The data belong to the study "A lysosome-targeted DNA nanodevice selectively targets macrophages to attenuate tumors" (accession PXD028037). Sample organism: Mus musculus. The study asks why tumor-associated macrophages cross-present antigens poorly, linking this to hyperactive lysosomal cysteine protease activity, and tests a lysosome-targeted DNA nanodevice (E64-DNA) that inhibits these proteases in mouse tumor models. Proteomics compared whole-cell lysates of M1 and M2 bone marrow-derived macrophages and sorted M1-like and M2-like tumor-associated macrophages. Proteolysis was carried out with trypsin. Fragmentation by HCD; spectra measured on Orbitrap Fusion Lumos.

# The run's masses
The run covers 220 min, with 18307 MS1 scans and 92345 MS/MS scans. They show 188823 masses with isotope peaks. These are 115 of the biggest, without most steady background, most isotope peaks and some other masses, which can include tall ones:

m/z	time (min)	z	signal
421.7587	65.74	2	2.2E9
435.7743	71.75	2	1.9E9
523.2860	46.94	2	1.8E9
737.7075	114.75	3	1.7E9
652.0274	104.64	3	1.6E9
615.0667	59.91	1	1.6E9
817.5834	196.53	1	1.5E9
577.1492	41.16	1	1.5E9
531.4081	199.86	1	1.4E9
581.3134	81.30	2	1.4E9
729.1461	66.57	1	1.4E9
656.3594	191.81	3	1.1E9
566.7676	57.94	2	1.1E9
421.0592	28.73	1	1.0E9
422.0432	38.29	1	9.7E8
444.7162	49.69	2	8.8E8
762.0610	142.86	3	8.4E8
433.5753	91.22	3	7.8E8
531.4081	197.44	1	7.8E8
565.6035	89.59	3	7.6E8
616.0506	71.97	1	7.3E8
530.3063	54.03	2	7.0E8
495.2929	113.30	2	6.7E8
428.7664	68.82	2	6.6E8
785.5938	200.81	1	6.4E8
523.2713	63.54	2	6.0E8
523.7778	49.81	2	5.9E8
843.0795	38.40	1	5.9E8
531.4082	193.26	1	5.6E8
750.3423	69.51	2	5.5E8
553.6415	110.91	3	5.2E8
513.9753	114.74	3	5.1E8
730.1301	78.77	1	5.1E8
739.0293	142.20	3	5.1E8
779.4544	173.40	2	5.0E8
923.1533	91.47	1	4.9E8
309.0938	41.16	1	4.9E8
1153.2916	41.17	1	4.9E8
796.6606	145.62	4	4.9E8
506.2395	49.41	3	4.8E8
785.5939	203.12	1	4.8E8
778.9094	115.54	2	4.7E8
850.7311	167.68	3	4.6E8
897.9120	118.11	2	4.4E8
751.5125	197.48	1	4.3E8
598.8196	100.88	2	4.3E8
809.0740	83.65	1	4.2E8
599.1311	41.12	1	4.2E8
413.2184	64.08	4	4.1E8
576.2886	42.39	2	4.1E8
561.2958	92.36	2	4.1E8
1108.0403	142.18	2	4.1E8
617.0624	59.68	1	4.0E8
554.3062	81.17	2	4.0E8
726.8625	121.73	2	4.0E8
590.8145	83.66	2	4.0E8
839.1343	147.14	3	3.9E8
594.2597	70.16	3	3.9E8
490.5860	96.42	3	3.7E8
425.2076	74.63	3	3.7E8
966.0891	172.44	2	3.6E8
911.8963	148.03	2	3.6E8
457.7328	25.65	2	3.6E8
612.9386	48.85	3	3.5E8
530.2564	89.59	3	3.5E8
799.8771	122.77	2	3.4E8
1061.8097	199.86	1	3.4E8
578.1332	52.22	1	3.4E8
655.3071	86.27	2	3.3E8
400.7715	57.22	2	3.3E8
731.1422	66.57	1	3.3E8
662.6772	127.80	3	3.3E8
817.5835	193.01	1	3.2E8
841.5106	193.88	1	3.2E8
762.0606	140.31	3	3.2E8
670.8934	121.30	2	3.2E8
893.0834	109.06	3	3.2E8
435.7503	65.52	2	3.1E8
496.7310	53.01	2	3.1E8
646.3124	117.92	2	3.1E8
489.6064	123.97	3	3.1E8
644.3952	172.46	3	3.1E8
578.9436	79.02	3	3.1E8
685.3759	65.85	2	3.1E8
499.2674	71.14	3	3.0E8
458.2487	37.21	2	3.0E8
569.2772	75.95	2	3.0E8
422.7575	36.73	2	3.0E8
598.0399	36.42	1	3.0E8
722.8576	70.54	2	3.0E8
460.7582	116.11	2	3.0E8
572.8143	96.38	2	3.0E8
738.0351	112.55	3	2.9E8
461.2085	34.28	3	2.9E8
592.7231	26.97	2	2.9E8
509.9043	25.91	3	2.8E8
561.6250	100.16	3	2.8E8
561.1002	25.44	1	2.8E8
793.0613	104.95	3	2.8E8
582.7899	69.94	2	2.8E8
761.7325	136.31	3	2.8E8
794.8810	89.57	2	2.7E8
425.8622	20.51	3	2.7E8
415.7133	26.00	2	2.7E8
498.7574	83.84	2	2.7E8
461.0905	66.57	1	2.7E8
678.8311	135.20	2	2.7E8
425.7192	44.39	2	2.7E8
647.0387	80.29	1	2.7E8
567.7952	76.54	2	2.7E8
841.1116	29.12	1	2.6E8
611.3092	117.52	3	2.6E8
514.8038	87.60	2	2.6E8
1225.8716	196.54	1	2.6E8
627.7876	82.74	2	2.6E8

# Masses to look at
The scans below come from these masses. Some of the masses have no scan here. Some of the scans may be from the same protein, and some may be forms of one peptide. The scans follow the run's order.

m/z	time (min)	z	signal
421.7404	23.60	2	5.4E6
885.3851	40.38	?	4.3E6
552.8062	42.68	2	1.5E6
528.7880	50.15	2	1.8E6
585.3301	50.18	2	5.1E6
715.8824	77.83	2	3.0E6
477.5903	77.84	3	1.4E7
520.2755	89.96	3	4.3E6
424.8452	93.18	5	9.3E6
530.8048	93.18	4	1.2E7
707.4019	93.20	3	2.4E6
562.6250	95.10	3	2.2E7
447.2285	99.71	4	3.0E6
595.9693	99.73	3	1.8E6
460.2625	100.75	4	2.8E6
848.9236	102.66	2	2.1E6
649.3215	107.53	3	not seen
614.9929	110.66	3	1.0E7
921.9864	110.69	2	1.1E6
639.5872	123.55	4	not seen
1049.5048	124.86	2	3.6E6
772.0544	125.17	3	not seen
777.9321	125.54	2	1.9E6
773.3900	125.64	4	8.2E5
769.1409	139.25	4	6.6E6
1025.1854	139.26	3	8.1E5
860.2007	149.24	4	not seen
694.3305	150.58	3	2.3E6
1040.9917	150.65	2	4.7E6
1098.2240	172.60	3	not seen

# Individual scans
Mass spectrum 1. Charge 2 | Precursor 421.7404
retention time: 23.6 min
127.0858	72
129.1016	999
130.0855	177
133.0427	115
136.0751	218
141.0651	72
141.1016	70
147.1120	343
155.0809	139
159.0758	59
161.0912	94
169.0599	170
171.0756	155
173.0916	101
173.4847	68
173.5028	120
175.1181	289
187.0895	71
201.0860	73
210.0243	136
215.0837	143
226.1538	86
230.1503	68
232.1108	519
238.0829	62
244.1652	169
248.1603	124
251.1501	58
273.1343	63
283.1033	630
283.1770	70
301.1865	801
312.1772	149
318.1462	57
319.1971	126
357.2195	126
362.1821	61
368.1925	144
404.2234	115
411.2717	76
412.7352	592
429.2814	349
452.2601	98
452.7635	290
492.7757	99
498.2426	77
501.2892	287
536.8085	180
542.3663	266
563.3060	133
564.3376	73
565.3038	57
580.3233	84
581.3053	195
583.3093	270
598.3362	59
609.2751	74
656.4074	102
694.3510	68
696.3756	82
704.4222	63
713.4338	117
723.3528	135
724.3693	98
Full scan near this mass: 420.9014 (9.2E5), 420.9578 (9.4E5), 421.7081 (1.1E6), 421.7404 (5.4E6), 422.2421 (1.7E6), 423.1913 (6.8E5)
Best candidate: EGNLKGPK
Confidence in the match: very strong
Alternative assignments: none
Peaks accounted for:
y1-H2O 129.1016
y1-NH3 130.0855
y1 147.1120
a2 159.0758
b2-H2O 169.0599
y2-H2O 226.1538
y2 244.1652
b3-H2O 283.1033
y3-H2O 283.1770
y3 301.1865
y7++ 357.2195
y4-H2O 411.2717
prec-H2O++ 412.7352
y4 429.2814
y5 542.3663
b6-H2O 581.3053
y6 656.4074
b7 696.3756
y7 713.4338

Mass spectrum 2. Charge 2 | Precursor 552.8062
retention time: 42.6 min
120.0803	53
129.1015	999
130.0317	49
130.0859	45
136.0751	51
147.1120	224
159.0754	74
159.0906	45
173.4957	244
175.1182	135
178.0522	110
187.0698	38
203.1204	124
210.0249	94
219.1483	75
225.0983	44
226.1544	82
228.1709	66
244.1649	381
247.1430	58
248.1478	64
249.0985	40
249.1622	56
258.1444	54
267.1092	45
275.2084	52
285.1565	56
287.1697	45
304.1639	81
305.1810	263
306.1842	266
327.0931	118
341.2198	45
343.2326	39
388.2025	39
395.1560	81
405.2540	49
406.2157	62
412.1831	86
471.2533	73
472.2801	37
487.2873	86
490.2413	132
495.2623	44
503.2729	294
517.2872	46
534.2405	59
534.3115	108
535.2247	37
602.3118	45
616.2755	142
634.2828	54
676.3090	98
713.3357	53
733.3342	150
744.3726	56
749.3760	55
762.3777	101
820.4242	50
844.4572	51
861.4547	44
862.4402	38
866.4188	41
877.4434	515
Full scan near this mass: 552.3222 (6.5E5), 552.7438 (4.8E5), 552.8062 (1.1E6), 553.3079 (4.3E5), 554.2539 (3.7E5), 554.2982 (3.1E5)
Best candidate: VKGAFDGSVPK
Confidence in the match: very strong
Alternative assignments: none
Peaks accounted for:
imm(F) 120.0803
y1-H2O 129.1015
y1-NH3 130.0859
y1 147.1120
y2-H2O 226.1544
b2 228.1709
y2 244.1649
y3 343.2326
y5 487.2873
y10++ 503.2729
y6 602.3118
b8-H2O 744.3726
y7 749.3760
b8 762.3777
y8 820.4242
b9 861.4547
y9 877.4434

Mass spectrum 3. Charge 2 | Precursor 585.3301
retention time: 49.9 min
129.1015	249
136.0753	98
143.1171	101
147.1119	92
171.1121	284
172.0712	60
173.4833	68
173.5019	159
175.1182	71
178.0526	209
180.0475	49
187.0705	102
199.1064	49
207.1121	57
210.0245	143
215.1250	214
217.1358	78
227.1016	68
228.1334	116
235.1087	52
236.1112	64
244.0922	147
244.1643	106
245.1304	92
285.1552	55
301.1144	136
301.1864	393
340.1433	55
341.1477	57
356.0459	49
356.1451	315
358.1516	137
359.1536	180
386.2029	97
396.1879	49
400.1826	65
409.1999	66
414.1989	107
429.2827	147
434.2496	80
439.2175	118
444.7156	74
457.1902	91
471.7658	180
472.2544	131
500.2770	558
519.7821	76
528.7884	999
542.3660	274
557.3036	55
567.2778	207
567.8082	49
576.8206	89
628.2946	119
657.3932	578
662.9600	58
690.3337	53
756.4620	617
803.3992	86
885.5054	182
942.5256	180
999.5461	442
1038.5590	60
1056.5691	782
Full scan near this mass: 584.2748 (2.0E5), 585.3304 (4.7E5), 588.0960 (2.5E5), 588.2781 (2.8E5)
Best candidate: LGGGEVDLKGPK
Confidence in the match: very strong
Alternative assignments: none
Peaks accounted for:
y1-H2O 129.1015
a2 143.1171
y1 147.1119
b2 171.1121
internal GGG 172.0712
internal GE 187.0705
b3 228.1334
internal GGE 244.0922
y2 244.1643
b4 285.1552
internal GGGE 301.1144
y3 301.1864
a5 386.2029
b5-H2O 396.1879
b5 414.1989
y4 429.2827
y8-H2O++ 434.2496
y9++ 471.7658
y10++ 500.2770
y11-H2O++ 519.7821
y11++ 528.7884
y5 542.3660
prec-NH3++ 576.8206
b7 628.2946
y6 657.3932
y7 756.4620
y8 885.5054
y9 942.5256
y10 999.5461
y11-H2O 1038.5590
y11 1056.5691

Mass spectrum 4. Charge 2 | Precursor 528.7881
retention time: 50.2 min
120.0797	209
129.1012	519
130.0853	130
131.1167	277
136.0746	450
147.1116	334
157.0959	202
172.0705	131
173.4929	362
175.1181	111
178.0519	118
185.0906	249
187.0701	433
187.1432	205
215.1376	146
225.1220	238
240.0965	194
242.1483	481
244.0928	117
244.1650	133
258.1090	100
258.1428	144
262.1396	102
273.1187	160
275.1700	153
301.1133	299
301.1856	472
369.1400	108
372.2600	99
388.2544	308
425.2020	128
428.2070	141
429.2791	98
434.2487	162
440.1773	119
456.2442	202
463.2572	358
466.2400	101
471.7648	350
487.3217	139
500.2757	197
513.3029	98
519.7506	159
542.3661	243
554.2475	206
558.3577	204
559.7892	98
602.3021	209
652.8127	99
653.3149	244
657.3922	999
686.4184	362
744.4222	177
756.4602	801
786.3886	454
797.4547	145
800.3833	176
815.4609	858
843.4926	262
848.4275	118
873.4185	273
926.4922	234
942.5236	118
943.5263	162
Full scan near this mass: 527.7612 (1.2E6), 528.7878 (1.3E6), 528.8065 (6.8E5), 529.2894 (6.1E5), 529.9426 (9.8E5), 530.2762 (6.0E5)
Against scan 3, the neutral mass is about 113.08 Da lighter. The two peak together, so the shorter may have broken off the longer in the ion source. Recurring here: that scan's y3, y4, y5, y6, y7, y9, y9++ and y10++. Moved by the same mass: that scan's b4 to 172.0705 (b3 here), b5 to 301.1133 (b4 here).
Best candidate: GGGEVDLKGPK
Confidence in the match: very strong
Alternative assignments: none
Peaks accounted for:
y1-H2O 129.1012
y1-NH3 130.0853
y1 147.1116
b3 172.0705
internal GGE 244.0928
y2 244.1650
a4 273.1187
b4 301.1133
y3 301.1856
y4 429.2791
y8-H2O++ 434.2487
y9-NH3++ 463.2572
y9++ 471.7648
y10++ 500.2757
y5 542.3661
y6 657.3922
y7 756.4602
y9 942.5236

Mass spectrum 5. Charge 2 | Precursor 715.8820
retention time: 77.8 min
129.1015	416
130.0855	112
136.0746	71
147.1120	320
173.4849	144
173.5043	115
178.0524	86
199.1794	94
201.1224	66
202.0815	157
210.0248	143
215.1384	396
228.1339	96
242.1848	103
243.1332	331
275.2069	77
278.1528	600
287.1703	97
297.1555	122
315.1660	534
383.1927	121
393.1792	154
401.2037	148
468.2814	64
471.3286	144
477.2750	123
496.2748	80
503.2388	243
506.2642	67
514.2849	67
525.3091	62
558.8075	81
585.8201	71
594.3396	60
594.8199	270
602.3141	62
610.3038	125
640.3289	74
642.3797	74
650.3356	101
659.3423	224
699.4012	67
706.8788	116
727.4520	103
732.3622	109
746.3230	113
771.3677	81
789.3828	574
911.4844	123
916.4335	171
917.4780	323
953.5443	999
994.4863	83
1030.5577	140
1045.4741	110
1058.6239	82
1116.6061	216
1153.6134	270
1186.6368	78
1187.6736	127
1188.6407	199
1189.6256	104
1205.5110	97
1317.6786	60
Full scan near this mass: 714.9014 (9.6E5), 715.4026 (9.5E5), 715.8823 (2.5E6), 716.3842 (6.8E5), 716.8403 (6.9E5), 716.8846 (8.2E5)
Best candidate: IEGTLKGPEIDMK
Confidence in the match: very strong
Alternative assignments: none
Peaks accounted for:
y1-H2O 129.1015
y1-NH3 130.0855
y1 147.1120
a2 215.1384
internal LK 242.1848
b2 243.1332
y2 278.1528
b4-H2O 383.1927
y3 393.1792
b4 401.2037
b5-H2O 496.2748
y4 506.2642
b5 514.2849
y11-H2O++ 585.8201
y11++ 594.8199
b6 642.3797
y12-H2O++ 650.3356
y12++ 659.3423
b7 699.4012
prec-H2O++ 706.8788
y6 732.3622
y7-H2O 771.3677
y7 789.3828
y8 917.4780
y9 1030.5577
b11 1153.6134
y11 1188.6407
y12 1317.6786

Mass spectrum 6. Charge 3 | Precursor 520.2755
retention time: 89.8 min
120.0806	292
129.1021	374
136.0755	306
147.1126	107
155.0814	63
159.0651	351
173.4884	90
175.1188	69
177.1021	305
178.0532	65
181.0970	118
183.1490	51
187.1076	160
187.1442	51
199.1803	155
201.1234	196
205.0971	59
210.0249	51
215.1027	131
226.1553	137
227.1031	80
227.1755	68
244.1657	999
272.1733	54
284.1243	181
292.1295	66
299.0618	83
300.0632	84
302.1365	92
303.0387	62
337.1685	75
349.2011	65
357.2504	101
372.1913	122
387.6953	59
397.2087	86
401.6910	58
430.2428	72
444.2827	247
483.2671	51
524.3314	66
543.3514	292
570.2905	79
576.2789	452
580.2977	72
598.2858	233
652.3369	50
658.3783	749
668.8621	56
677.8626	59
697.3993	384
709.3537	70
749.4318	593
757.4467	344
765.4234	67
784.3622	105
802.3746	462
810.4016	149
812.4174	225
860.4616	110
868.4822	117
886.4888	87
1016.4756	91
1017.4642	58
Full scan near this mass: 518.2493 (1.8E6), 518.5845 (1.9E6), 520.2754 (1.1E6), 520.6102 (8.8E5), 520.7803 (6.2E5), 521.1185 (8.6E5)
Best candidate: GFKGEGPEVDVSLPK
Confidence in the match: very strong
Alternative assignments: none
Peaks accounted for:
imm(F) 120.0806
y1-H2O 129.1021
y1 147.1126
internal GP 155.0814
a2 177.1021
internal VS 187.1076
internal SL 201.1234
b2 205.0971
internal VD 215.1027
y2-H2O 226.1553
internal PE 227.1031
y2 244.1657
internal EGP 284.1243
internal DVS 302.1365
b7++ 337.1685
y3 357.2504
internal KGEG 372.1913
b8++ 401.6910
y4 444.2827
y9-H2O++ 483.2671
y5 543.3514
b6 576.2789
y6 658.3783
y13-H2O++ 668.8621
y13++ 677.8626
y7 757.4467
b8-H2O 784.3622
b8 802.3746
y8-H2O 868.4822
y8 886.4888
b10 1016.4756

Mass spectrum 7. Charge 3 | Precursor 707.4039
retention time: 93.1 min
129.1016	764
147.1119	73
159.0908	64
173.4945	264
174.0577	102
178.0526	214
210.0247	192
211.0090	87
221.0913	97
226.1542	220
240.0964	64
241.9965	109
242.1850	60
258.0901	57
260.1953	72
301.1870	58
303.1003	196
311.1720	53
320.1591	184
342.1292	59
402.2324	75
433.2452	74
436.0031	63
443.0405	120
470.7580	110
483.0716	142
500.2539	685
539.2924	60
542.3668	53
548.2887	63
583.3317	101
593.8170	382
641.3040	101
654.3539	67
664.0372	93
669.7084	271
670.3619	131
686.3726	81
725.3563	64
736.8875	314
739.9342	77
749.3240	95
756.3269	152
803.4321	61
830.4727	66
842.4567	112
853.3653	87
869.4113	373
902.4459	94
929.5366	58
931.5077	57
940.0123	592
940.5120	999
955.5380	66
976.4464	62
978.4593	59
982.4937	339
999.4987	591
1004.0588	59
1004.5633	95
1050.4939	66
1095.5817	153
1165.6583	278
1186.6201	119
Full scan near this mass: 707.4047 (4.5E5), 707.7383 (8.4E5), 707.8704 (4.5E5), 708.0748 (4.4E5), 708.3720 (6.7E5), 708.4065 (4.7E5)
Best candidate: IKGDLDISIPKPEGDLKGPK
Confidence in the match: strong
Alternative assignments: none
Peaks accounted for:
y1-H2O 129.1016
y1 147.1119
y2-H2O 226.1542
b2 242.1850
y3 301.1870
y9++ 470.7580
y5 542.3668
y11++ 583.3317
y19+++ 669.7084
y14++ 739.9342
b8 842.4567
y18-NH3++ 931.5077
y18++ 940.0123
y9 940.5120
b9 955.5380
y19++ 1004.0588
y19++ isotope 1004.5633
y11 1165.6583

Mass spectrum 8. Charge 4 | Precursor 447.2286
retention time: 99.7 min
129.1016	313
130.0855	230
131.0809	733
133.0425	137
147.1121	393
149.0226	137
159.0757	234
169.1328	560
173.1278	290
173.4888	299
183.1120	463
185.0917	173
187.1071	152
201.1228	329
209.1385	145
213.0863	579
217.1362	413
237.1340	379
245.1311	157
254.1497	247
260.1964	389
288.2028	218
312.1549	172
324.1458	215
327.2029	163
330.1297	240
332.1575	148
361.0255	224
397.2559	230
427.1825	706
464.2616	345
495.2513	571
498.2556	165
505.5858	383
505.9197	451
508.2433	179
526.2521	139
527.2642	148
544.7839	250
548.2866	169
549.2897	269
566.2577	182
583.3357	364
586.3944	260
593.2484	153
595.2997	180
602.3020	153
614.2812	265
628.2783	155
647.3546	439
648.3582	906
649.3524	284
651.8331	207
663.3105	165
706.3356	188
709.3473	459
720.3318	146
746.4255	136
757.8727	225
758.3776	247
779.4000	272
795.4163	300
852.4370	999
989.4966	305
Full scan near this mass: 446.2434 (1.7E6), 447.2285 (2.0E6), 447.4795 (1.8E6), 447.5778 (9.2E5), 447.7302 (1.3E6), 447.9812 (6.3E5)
Best candidate: ISAPDVDVHGPDWHLK
Confidence in the match: very strong
Alternative assignments: none
Peaks accounted for:
y1-H2O 129.1016
y1-NH3 130.0855
y1 147.1121
a2 173.1278
b2-H2O 183.1120
b2 201.1228
b3-H2O 254.1497
y2 260.1964
internal PDV 312.1549
internal DVD 330.1297
y3 397.2559
internal PDVD 427.1825
y8++ 495.2513
y13+++ 505.5858
y13+++ isotope 505.9197
internal PDVDV 526.2521
y9++ 544.7839
y4 583.3357
y10++ 602.3020
y11++ 651.8331
internal PDVDVH 663.3105
y12++ 709.3473
y13++ 757.8727
y13++ isotope 758.3776
b8-H2O 779.4000
y6 795.4163
y7 852.4370
y8 989.4966

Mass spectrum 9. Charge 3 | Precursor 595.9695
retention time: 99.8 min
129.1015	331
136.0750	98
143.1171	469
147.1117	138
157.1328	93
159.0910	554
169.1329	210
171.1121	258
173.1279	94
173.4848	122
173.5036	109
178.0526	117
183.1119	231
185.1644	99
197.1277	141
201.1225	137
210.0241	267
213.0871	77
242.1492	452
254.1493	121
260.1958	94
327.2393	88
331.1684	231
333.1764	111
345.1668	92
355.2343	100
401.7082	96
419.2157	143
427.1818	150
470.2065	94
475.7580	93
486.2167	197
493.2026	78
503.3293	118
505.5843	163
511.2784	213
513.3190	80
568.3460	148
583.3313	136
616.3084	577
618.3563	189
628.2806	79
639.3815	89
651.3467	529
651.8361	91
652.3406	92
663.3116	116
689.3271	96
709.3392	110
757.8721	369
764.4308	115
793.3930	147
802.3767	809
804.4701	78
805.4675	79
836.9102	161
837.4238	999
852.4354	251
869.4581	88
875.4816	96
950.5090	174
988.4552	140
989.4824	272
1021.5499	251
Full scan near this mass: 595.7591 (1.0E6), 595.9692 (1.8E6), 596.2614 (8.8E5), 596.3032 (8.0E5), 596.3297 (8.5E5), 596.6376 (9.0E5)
The same neutral mass as scan 8, at another charge and at about the same time. The peaks in common include scan 8's y2, y4, y7, y8, y11++, y12++, y13++ and y13+++.
Best candidate: ISAPDVDVHGPDWHLK
Confidence in the match: very strong
Alternative assignments: none
Peaks accounted for:
y1-H2O 129.1015
y1 147.1117
imm(W) 159.0910
a2 173.1279
b2-H2O 183.1119
b2 201.1225
b3-H2O 254.1493
y2 260.1958
internal PDVD 427.1818
y13+++ 505.5843
y4 583.3313
y11++ 651.8361
y11++ isotope 652.3406
internal PDVDVH 663.3116
y12++ 709.3392
y13++ 757.8721
y14++ 793.3930
y15++ 836.9102
y7 852.4354
y8 989.4824

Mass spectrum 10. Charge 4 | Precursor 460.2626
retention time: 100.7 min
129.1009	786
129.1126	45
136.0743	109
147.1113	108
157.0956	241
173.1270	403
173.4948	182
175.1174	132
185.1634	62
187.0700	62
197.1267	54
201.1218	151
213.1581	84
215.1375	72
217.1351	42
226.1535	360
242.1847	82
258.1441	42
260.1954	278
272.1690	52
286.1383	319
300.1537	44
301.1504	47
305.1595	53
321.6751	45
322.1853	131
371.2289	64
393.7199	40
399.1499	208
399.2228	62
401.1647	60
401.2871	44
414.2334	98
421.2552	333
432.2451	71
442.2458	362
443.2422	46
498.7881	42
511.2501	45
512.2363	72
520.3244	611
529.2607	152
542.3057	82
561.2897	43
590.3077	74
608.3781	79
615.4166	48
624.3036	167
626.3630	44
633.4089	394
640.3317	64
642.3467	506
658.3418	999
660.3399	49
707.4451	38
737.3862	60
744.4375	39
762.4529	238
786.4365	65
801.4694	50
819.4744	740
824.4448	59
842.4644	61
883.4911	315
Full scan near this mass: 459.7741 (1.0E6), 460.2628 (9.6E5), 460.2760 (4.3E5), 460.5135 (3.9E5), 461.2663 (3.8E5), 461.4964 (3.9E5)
Relative to scan 7, the neutral mass is about 282.17 Da lighter. The peaks in common include that scan's b2, b8 and y1. Shifted by that mass, divided by the ion's charge: that scan's y5 to 260.1954 (y2 here), y9 to 658.3418 (y6 here), y11 to 883.4911 (y8 here), y11++ to 442.2458 (y8++ here).
Best candidate: IKGDLDISIPKPEGDLK
Confidence in the match: strong
Alternative assignments: none
Peaks accounted for:
y1-H2O 129.1009
y1 147.1113
b2 242.1847
y2 260.1954
internal KGD 301.1504
b6++ 321.6751
y7++ 393.7199
internal PEGD 399.1499
internal GDLD 401.1647
b4 414.2334
y4 432.2451
y8++ 442.2458
y9++ 498.7881
internal PEGDL 512.2363
y10++ 542.3057
y5 561.2897
y6-H2O 640.3317
b6 642.3467
y6 658.3418
y7 786.4365
b8-H2O 824.4448
b8 842.4644
y8 883.4911
Likely interfering peptide: VGEIVVFR, charge 2, m/z 459.77; its peaks: b2 157.0956, y1 175.1174, b3 286.1383, y2 322.1853, b4 399.2228, y3 421.2552, y4 520.3244, y5 633.4089, y6 762.4529, y7 819.4744

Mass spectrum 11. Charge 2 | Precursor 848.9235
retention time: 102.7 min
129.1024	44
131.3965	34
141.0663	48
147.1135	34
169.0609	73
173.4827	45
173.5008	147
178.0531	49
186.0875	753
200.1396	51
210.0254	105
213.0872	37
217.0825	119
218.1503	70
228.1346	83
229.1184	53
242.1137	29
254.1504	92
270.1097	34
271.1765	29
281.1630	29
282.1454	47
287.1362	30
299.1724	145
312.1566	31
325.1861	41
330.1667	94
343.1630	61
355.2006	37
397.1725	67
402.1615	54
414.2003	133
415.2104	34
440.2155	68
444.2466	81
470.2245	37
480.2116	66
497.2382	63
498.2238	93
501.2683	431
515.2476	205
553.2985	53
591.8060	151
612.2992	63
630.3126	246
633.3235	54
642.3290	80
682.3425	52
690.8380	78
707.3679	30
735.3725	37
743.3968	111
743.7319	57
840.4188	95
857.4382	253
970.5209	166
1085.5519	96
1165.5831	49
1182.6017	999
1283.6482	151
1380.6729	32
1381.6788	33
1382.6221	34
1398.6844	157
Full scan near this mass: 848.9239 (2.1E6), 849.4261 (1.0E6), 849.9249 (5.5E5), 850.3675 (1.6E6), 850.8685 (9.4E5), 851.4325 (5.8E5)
Best candidate: ANLDTPDINIEGPEAK
Confidence in the match: very strong
Alternative assignments: none
Peaks accounted for:
y1-H2O 129.1024
y1 147.1135
b2-NH3 169.0609
b2 186.0875
y2-H2O 200.1396
internal PD 213.0872
internal DT 217.0825
y2 218.1503
internal NL 228.1346
internal LD 229.1184
a3 271.1765
b3-H2O 281.1630
b3-NH3 282.1454
b3 299.1724
y3-NH3 330.1667
internal NLD 343.1630
b4-NH3 397.1725
b4 414.2003
internal PDIN 440.2155
y4 444.2466
b5-H2O 497.2382
b5-NH3 498.2238
y5 501.2683
b5 515.2476
internal PDINI 553.2985
y11++ 591.8060
b6 612.2992
y6 630.3126
y12-H2O++ 633.3235
y12++ 642.3290
internal PDINIE 682.3425
y13-H2O++ 690.8380
y7 743.3968
b8 840.4188
y8 857.4382
y9 970.5209
y10 1085.5519
y11-NH3 1165.5831
y11 1182.6017
y12 1283.6482
y13-H2O 1380.6729
y13-H2O isotope 1381.6788
y13 1398.6844

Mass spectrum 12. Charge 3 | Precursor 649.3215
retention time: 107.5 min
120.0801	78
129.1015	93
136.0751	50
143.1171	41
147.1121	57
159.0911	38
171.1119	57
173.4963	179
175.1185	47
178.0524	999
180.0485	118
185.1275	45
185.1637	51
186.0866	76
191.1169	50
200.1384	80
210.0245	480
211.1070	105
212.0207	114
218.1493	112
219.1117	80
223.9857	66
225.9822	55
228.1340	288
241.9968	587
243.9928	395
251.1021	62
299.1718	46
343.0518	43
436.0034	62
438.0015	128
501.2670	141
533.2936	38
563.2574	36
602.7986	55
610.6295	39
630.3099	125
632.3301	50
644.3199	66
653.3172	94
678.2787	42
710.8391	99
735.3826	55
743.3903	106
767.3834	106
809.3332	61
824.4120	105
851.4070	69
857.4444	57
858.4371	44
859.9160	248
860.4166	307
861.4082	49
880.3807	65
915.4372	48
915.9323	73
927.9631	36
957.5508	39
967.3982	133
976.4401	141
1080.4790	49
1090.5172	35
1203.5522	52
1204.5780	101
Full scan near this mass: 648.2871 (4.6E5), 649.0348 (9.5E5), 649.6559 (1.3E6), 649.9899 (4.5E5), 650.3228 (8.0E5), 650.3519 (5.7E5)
Compared with scan 11, the neutral mass is about 249.11 Da heavier. The peaks in common include that scan's y1, y2, y5, y6, y7 and y8.
Best candidate: VQANLDTPDINIEGPEAK with a sodium ion in place of a proton (+21.982 Da) (unlocalised)
Confidence in the match: strong
Alternative assignments: none
Peaks accounted for:
y1-H2O 129.1015
y1 147.1121
a2 200.1384
b2-NH3 211.1070
y2 218.1493
b2 228.1340
b3 299.1718
y5 501.2670
y11++ 602.7986
y6 630.3099
y12-H2O++ 644.3199
y12++ 653.3172
y13++ 710.8391
y7 743.3903
y14++ 767.3834
y16-NH3++ 851.4070
y8 857.4444
y16++ 859.9160
y16++ isotope 860.4166
y17-NH3++ 915.4372
y17-NH3++ isotope 915.9323
b9 976.4401
y10-NH3 1090.5172
b11 1203.5522
y11 1204.5780

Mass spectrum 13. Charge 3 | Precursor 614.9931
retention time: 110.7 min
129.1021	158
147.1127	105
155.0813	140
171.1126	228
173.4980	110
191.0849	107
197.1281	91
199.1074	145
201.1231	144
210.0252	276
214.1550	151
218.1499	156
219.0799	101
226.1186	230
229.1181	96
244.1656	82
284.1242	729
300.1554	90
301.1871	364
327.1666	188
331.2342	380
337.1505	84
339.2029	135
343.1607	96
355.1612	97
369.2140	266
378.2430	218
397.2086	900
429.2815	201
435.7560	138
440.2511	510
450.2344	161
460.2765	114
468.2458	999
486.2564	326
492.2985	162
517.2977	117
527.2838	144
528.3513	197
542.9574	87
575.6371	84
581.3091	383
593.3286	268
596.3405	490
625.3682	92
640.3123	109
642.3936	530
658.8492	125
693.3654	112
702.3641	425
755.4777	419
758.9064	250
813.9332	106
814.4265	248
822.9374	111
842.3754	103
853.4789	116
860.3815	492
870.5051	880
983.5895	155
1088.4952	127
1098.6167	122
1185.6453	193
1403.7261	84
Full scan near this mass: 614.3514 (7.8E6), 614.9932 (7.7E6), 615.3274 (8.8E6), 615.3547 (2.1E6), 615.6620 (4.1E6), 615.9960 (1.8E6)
Best candidate: TPQISMSDIDLNVKGPK
Confidence in the match: very strong
Alternative assignments: none
Peaks accounted for:
y1-H2O 129.1021
y1 147.1127
internal GP 155.0813
a2 171.1126
internal SM-CO 191.0849
b2 199.1074
internal IS 201.1231
internal SM 219.0799
internal PQ 226.1186
internal DI 229.1181
y2 244.1656
y3 301.1871
b3 327.1666
internal PQI 339.2029
internal DLN 343.1607
y7++ 378.2430
y4 429.2815
y8++ 435.7560
b4 440.2511
y9++ 492.2985
b5 527.2838
y5 528.3513
y16+++ 581.3091
y11++ 593.3286
y6-NH3 625.3682
b6-H2O 640.3123
y6 642.3936
y12++ 658.8492
y13-H2O++ 693.3654
y13++ 702.3641
y7 755.4777
y14++ 758.9064
y15-H2O++ 813.9332
y15-NH3++ 814.4265
y15++ 822.9374
b8-H2O 842.3754
y8-NH3 853.4789
b8 860.3815
y8 870.5051
y9 983.5895
b10 1088.4952
y10 1098.6167
y11 1185.6453
y13 1403.7261

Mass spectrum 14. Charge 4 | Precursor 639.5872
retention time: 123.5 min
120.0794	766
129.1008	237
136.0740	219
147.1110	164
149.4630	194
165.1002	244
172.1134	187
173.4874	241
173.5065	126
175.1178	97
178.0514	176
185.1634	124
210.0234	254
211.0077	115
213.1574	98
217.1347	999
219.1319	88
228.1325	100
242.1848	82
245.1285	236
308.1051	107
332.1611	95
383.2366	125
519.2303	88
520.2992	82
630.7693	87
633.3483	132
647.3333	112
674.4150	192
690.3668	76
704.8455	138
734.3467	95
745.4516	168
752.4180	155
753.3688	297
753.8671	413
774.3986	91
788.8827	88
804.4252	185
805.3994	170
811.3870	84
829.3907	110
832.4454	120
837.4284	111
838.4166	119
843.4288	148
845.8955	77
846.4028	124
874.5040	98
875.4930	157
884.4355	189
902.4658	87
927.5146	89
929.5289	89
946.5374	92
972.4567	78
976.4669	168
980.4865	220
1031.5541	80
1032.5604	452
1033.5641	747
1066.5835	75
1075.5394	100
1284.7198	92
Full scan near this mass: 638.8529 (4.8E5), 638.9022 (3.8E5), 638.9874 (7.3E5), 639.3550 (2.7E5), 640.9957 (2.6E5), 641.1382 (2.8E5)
Best candidate: IKAPDVQLNAPDVDVHGPEWNLK
Confidence in the match: strong
Alternative assignments: none
Peaks accounted for:
y1-H2O 129.1008
y1 147.1110
b2 242.1848
y11++ 647.3333
y12++ 704.8455
b7 752.4180
y13++ 753.3688
y13++ isotope 753.8671
y14++ 788.8827
y7 843.4288
y15++ 845.8955
y15++ isotope 846.4028
y16++ 902.4658
y8 980.4865
b10-H2O 1032.5604
b10-NH3 1033.5641

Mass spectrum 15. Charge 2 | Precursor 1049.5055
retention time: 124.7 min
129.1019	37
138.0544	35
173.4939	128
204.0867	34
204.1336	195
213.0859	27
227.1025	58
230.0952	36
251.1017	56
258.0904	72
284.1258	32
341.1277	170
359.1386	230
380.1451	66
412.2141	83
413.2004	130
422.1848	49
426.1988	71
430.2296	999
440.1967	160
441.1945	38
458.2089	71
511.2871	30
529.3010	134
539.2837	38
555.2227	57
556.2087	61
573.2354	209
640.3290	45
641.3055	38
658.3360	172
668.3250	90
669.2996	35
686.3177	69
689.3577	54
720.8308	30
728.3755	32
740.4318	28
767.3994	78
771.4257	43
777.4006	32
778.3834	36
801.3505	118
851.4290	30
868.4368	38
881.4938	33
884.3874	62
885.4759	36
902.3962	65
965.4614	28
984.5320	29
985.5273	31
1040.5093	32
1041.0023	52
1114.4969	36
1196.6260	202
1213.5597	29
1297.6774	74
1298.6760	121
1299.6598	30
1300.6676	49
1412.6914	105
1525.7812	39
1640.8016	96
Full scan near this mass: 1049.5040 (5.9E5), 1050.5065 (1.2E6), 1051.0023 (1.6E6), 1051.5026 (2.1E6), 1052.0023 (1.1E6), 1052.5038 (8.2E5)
Best candidate: C[Carbamidomethyl]PTVDIDTPDVNIEVPEGK
Confidence in the match: very strong
Alternative assignments: none
Peaks accounted for:
y1-H2O 129.1019
y2 204.1336
internal PD 213.0859
internal PE 227.1025
a2 230.0952
b2 258.0904
internal PEG 284.1258
b3-H2O 341.1277
b3 359.1386
y4-H2O 412.2141
y4-NH3 413.2004
internal PDVN 426.1988
y4 430.2296
b4-H2O 440.1967
b4 458.2089
y5-H2O 511.2871
y5 529.3010
internal PDVNI 539.2837
b5-H2O 555.2227
b5 573.2354
y6-H2O 640.3290
y6-NH3 641.3055
y6 658.3360
internal PDVNIE 668.3250
b6 686.3177
y7 771.4257
b7 801.3505
y8-NH3 868.4368
b8-H2O 884.3874
y8 885.4759
b8 902.3962
y9 984.5320
y9 isotope 985.5273
prec-H2O++ 1040.5093
prec-NH3++ 1041.0023
y11 1196.6260
b11 1213.5597
y12 1297.6774
y13 1412.6914
y14 1525.7812
y15 1640.8016

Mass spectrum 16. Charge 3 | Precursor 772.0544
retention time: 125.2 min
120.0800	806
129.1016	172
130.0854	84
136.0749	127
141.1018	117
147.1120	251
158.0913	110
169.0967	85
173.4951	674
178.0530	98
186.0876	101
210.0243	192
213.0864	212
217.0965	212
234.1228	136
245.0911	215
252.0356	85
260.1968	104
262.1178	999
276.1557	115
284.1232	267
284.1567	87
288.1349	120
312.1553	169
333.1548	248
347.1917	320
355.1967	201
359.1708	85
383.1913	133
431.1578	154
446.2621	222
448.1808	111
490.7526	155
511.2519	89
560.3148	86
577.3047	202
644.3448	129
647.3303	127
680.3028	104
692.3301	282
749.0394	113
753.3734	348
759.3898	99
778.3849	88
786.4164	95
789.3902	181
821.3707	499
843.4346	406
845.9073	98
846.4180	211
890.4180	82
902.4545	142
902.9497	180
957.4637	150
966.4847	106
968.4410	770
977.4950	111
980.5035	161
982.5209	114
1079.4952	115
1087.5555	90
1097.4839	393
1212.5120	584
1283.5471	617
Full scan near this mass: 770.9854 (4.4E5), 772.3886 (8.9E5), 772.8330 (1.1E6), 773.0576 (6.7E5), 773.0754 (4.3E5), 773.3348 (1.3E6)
Compared with scan 14, this peptide measures about 241.18 Da lighter. The peaks in common include scan 14's y1, y7, y8, y11++, y13++, y15++ and y16++. Moved by the same mass: that scan's b7 to 511.2519 (b5 here).
Best candidate: APDVQLNAPDVDVHGPEWNLK
Confidence in the match: very strong
Alternative assignments: none
Peaks accounted for:
y1-H2O 129.1016
y1-NH3 130.0854
a2 141.1018
y1 147.1120
b2 169.0967
y2 260.1968
b3 284.1232
internal PDV 312.1553
a4 355.1967
b4 383.1913
y8++ 490.7526
b5 511.2519
y4 560.3148
y11++ 647.3303
y13++ 753.3734
y6 786.4164
y7 843.4346
y15++ 845.9073
y16++ 902.4545
y16++ isotope 902.9497
y17-H2O++ 957.4637
y17++ 966.4847
y8 980.5035

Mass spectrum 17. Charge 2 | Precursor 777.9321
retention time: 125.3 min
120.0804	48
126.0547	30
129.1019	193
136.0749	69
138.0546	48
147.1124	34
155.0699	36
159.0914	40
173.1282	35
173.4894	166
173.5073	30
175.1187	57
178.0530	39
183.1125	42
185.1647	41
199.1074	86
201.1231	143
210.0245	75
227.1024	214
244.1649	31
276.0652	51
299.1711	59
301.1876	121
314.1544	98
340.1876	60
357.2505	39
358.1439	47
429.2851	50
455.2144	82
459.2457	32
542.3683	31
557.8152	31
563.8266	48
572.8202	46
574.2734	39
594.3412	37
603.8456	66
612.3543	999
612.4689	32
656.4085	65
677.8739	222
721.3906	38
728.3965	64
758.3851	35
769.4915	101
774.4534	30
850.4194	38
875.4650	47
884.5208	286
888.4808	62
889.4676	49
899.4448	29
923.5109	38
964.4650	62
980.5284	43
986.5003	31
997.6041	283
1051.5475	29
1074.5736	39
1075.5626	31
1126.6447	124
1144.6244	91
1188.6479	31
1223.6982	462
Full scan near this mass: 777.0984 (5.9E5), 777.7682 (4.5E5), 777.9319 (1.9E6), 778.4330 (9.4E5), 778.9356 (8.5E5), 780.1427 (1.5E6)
Best candidate: ISMPEIDLNLKGPK
Confidence in the match: very strong
Alternative assignments: none
Peaks accounted for:
y1-H2O 129.1019
y1 147.1124
a2 173.1282
b2-H2O 183.1125
internal PE-CO 199.1074
b2 201.1231
internal PE 227.1024
y2 244.1649
y3 301.1876
b3-H2O 314.1544
internal PEI 340.1876
internal MPE 358.1439
y4 429.2851
internal PEID 455.2144
y5 542.3683
y10++ 563.8266
y11-NH3++ 603.8456
y11++ 612.3543
y6 656.4085
y12++ 677.8739
y13++ 721.3906
y7 769.4915
y8 884.5208
b8 899.4448
y9 997.6041
y10 1126.6447
y11 1223.6982

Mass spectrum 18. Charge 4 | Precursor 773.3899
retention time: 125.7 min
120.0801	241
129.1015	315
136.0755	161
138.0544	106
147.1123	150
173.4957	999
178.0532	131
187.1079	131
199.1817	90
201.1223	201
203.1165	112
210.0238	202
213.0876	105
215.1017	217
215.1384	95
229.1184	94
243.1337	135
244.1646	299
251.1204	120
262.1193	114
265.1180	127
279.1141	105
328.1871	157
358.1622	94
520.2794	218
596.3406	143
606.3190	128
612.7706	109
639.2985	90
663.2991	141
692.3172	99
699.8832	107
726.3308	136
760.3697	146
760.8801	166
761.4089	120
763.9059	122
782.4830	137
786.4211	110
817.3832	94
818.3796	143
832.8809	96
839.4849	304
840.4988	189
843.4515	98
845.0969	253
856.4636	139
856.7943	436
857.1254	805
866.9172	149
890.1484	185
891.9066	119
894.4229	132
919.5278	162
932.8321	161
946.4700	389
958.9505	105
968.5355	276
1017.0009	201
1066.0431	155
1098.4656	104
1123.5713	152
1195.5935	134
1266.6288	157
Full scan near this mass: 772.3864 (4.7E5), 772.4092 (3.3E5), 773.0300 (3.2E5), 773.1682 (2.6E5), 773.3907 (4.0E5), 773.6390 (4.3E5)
Best candidate: VDLETPSLDVHM[Oxidation]ESPDINIEGPDVKVPK at M+1
Confidence in the match: strong
Alternative assignments: none
Peaks accounted for:
y1-H2O 129.1015
y1 147.1123
a2 187.1079
b2 215.1017
y2 244.1646
b3 328.1871
y7 782.4830
y9 968.5355
y23++ 1266.6288

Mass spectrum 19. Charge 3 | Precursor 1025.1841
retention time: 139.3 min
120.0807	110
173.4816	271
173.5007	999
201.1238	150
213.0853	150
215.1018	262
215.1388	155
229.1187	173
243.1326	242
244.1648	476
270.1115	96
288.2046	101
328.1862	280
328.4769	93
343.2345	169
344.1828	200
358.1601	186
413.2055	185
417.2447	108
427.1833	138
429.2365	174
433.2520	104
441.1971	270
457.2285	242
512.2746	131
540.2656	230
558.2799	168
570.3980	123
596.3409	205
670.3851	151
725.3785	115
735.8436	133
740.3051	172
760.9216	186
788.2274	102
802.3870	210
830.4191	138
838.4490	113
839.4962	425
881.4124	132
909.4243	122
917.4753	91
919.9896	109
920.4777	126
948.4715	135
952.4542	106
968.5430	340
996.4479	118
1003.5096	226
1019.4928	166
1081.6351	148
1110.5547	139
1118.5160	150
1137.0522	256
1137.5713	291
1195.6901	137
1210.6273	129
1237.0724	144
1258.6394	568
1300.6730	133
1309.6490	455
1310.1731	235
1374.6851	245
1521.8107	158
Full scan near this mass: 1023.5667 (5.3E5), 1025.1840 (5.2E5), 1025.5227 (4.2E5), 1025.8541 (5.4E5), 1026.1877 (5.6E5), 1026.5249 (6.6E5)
Best candidate: VDLETPSLDVHMESPDINIEGPDVKVPK
Confidence in the match: strong
Alternative assignments: none
Peaks accounted for:
b2 215.1018
y2 244.1648
b3 328.1862
y3 343.2345
internal LET 344.1828
internal DLE 358.1601
internal PSLD 413.2055
a4 429.2365
b4 457.2285
internal PSLDV 512.2746
b5-H2O 540.2656
b5 558.2799
y5 570.3980
y14++ 760.9216
y8 839.4962
b9-H2O 952.4542
y9 968.5430
prec-NH3+++ 1019.4928
y10 1081.6351
y11 1195.6901
y23++ 1258.6394
y24-NH3++ 1300.6730

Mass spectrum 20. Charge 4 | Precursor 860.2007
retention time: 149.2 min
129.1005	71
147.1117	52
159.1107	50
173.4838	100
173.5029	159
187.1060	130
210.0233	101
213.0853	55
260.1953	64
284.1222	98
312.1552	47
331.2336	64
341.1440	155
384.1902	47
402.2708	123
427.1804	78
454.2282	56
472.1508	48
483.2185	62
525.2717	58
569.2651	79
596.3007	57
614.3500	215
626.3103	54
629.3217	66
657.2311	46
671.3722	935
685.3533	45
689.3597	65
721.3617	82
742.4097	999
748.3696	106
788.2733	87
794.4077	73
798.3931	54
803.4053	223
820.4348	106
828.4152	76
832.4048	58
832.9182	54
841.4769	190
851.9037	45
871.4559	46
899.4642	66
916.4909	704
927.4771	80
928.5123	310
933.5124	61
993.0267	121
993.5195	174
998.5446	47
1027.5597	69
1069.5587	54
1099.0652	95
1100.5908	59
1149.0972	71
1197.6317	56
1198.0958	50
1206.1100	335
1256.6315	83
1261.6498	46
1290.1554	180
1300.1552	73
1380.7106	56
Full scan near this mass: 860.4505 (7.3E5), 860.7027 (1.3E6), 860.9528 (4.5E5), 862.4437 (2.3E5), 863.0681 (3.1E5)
Best candidate: KQGFDLNIPGGEIDTSLKAPDVDVSVAGPDAALK
Confidence in the match: very strong
Alternative assignments: none
Peaks accounted for:
y1-H2O 129.1005
y1 147.1117
internal VS 187.1060
internal PD 213.0853
y2 260.1953
internal APD 284.1222
internal PDV 312.1552
y3 331.2336
internal PGGE 341.1440
y4 402.2708
internal PDVD 427.1804
internal PGGEI 454.2282
y6 614.3500
y7 671.3722
b13++ 685.3533
b6 689.3597
y8 742.4097
b7 803.4053
y9 841.4769
b26+++ 899.4642
b8 916.4909
y10 928.5123
b19++ 993.0267
b19++ isotope 993.5195
b21++ 1099.0652
b23++ 1206.1100
b12 1256.6315
y26++ 1261.6498
b25-H2O++ 1290.1554

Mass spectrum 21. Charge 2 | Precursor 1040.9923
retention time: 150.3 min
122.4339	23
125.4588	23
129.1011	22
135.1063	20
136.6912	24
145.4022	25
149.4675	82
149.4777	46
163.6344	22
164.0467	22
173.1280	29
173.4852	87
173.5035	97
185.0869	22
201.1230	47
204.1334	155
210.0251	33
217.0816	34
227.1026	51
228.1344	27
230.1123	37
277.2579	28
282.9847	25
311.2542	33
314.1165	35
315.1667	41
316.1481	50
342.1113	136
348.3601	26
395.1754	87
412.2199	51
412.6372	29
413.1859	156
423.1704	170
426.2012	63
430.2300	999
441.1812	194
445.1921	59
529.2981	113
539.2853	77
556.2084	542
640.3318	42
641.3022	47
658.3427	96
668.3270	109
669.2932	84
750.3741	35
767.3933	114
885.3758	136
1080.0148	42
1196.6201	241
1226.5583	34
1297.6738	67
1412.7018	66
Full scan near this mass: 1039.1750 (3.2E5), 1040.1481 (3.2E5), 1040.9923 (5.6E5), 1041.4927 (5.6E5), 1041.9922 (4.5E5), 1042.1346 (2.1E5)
Against scan 15, this peptide measures about 17.03 Da lighter. Recurring here: scan 15's y2, y4, y5, y6, y11, y12 and y13. Shifted by that mass: that scan's b3 to 342.1113, b4 to 441.1812, b5 to 556.2084, b6 to 669.2932, b8 to 885.3758.
Best candidate: C[Pyro-carbamidomethyl]PTVDIDTPDVNIEVPEGK
Confidence in the match: moderate
Alternative assignments: none
Peaks accounted for:
y1-H2O 129.1011
internal TV-CO 173.1280
internal TV 201.1230
y2 204.1334
internal DT 217.0816
internal PE 227.1026
internal NI 228.1344
a3 314.1165
y3-H2O 315.1667
y3-NH3 316.1481
b3 342.1113
y4-H2O 412.2199
a4 413.1859
b4-H2O 423.1704
internal PDVN 426.2012
y4 430.2300
b4 441.1812
internal DIDT 445.1921
y5 529.2981
internal PDVNI 539.2853
b5 556.2084
y6-H2O 640.3318
a6 641.3022
y6 658.3427
internal PDVNIE 668.3270
b6 669.2932
b8 885.3758
y11 1196.6201
y12 1297.6738
y13 1412.7018

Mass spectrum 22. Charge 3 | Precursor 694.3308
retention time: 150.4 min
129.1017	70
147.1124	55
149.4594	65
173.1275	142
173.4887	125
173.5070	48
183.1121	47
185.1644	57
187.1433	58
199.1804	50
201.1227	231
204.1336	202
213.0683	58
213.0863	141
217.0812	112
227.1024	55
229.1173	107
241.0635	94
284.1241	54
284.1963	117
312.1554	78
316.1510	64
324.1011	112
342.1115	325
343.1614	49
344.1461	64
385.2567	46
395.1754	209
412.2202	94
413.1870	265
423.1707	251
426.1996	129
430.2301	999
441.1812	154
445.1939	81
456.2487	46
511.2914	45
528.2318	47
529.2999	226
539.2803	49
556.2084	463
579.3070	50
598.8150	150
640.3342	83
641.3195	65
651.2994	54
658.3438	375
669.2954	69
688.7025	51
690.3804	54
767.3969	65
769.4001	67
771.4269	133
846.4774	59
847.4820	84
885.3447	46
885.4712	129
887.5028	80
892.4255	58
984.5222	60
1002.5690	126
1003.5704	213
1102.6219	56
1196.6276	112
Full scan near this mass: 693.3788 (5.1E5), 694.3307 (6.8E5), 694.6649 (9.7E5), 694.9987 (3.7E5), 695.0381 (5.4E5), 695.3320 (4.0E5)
Against scan 15, the neutral mass is about 17.03 Da lighter. The peaks in common include scan 15's y2, y4, y5, y6, y7, y8, y9 and y11. Shifted by that mass: that scan's b2 to 241.0635, b3 to 342.1115, b4 to 441.1812, b5 to 556.2084, b6 to 669.2954.
Best candidate: C[Pyro-carbamidomethyl]PTVDIDTPDVNIEVPEGK
Confidence in the match: moderate
Alternative assignments: none
Peaks accounted for:
y1-H2O 129.1017
y1 147.1124
internal TV-CO 173.1275
internal TV-H2O 183.1121
internal TV 201.1227
y2 204.1336
a2 213.0683
internal PD 213.0863
internal DT 217.0812
internal PE 227.1024
internal DI 229.1173
b2 241.0635
internal PEG 284.1241
internal PDV 312.1554
y3-NH3 316.1510
b3-H2O 324.1011
b3 342.1115
internal DID 344.1461
y4-H2O 412.2202
a4 413.1870
b4-H2O 423.1707
internal PDVN 426.1996
y4 430.2301
b4 441.1812
internal DIDT 445.1939
internal VNIE 456.2487
y5-H2O 511.2914
y5 529.2999
internal PDVNI 539.2803
b5 556.2084
y11++ 598.8150
y6-H2O 640.3342
y6-NH3 641.3195
y6 658.3438
b6 669.2954
y7 771.4269
y8 885.4712
y9 984.5222
y11 1196.6276

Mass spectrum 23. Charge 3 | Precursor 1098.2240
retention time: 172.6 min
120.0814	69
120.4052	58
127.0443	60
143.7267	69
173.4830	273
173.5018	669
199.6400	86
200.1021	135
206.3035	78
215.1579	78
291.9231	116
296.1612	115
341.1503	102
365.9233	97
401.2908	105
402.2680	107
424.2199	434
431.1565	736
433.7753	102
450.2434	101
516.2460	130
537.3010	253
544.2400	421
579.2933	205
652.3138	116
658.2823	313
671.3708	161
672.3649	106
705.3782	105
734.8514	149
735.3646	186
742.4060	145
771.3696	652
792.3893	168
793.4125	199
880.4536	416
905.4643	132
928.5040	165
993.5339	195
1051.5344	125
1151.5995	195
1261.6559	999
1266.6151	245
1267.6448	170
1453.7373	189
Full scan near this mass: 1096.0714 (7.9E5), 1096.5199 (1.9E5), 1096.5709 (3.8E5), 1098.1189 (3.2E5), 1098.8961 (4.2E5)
Against scan 20, the neutral mass is about 145.12 Da lighter. The peaks in common include scan 20's y4, y7, y8, y10 and y26++. Moved by the same mass: scan 20's b6 to 544.2400 (b5 here), b7 to 658.2823 (b6 here), b8 to 771.3696 (b7 here).
Best candidate: [Gln->pyro-Glu]-QGFDLNIPGGEIDTSLKAPDVDVSVAGPDAALK
Confidence in the match: strong
Alternative assignments: none
Peaks accounted for:
imm(F) 120.0814
y4 402.2680
b4 431.1565
a5 516.2460
b5 544.2400
b6 658.2823
y7 671.3708
y8 742.4060
b7 771.3696
y10 928.5040
y26++ 1261.6559
y15 1453.7373

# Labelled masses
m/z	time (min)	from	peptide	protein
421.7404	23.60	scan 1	EGNLKGPK	Ahnak
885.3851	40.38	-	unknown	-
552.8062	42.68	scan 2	VKGAFDGSVPK	Ahnak
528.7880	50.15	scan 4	GGGEVDLKGPK	Ahnak
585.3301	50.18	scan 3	LGGGEVDLKGPK	Ahnak
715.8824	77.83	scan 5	IEGTLKGPEIDMK	Ahnak
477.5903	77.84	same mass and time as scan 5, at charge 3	IEGTLKGPEIDMK	Ahnak
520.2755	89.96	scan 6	GFKGEGPEVDVSLPK	Ahnak
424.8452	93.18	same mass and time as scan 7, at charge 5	IKGDLDISIPKPEGDLKGPK	Ahnak
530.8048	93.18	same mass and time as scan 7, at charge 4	IKGDLDISIPKPEGDLKGPK	Ahnak
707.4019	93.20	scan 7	IKGDLDISIPKPEGDLKGPK	Ahnak
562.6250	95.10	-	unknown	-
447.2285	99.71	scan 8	ISAPDVDVHGPDWHLK	Ahnak
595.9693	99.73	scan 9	ISAPDVDVHGPDWHLK	Ahnak
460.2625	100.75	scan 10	IKGDLDISIPKPEGDLK	Ahnak
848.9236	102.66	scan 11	ANLDTPDINIEGPEAK	Ahnak
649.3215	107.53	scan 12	VQANLDTPDINIEGPEAK with a sodium ion in place of a proton (+21.982 Da); the site is not settled	Ahnak
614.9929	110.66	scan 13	TPQISMSDIDLNVKGPK	Ahnak
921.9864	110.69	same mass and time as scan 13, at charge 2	TPQISMSDIDLNVKGPK	Ahnak
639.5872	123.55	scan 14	IKAPDVQLNAPDVDVHGPEWNLK	Ahnak
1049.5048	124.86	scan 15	C[Carbamidomethyl]PTVDIDTPDVNIEVPEGK	Ahnak
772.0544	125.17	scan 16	APDVQLNAPDVDVHGPEWNLK	Ahnak
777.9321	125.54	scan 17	ISMPEIDLNLKGPK	Ahnak
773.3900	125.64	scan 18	VDLETPSLDVHM[Oxidation]ESPDINIEGPDVKVPK at M+1	Ahnak
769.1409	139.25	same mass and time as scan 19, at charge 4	VDLETPSLDVHMESPDINIEGPDVKVPK	Ahnak
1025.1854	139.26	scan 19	VDLETPSLDVHMESPDINIEGPDVKVPK	Ahnak
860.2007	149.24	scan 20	KQGFDLNIPGGEIDTSLKAPDVDVSVAGPDAALK	Ahnak
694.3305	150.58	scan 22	C[Pyro-carbamidomethyl]PTVDIDTPDVNIEVPEGK (uncertain)	Ahnak, if the peptide is right
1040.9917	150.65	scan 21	C[Pyro-carbamidomethyl]PTVDIDTPDVNIEVPEGK (uncertain)	Ahnak, if the peptide is right
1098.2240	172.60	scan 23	[Gln->pyro-Glu]-QGFDLNIPGGEIDTSLKAPDVDVSVAGPDAALK	Ahnak

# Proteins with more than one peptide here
- Scans 1, 2, 3, 4, 5, 6, 7, 8, 9, 10, 11, 12, 13, 14, 15, 16, 17, 18, 19, 20 and 23: 19 peptides of AHNAK nucleoprotein (Ahnak, E9Q616). These scans cover residues 3179-3201, 3342-3356, 3950-3965, 4035-4048, 4201-4219, 4294-4330, 4641-4664, 4715-4754, 4819-4852 and 4936-4961 of its 5656 residues. Scans 21 and 22 may belong here too.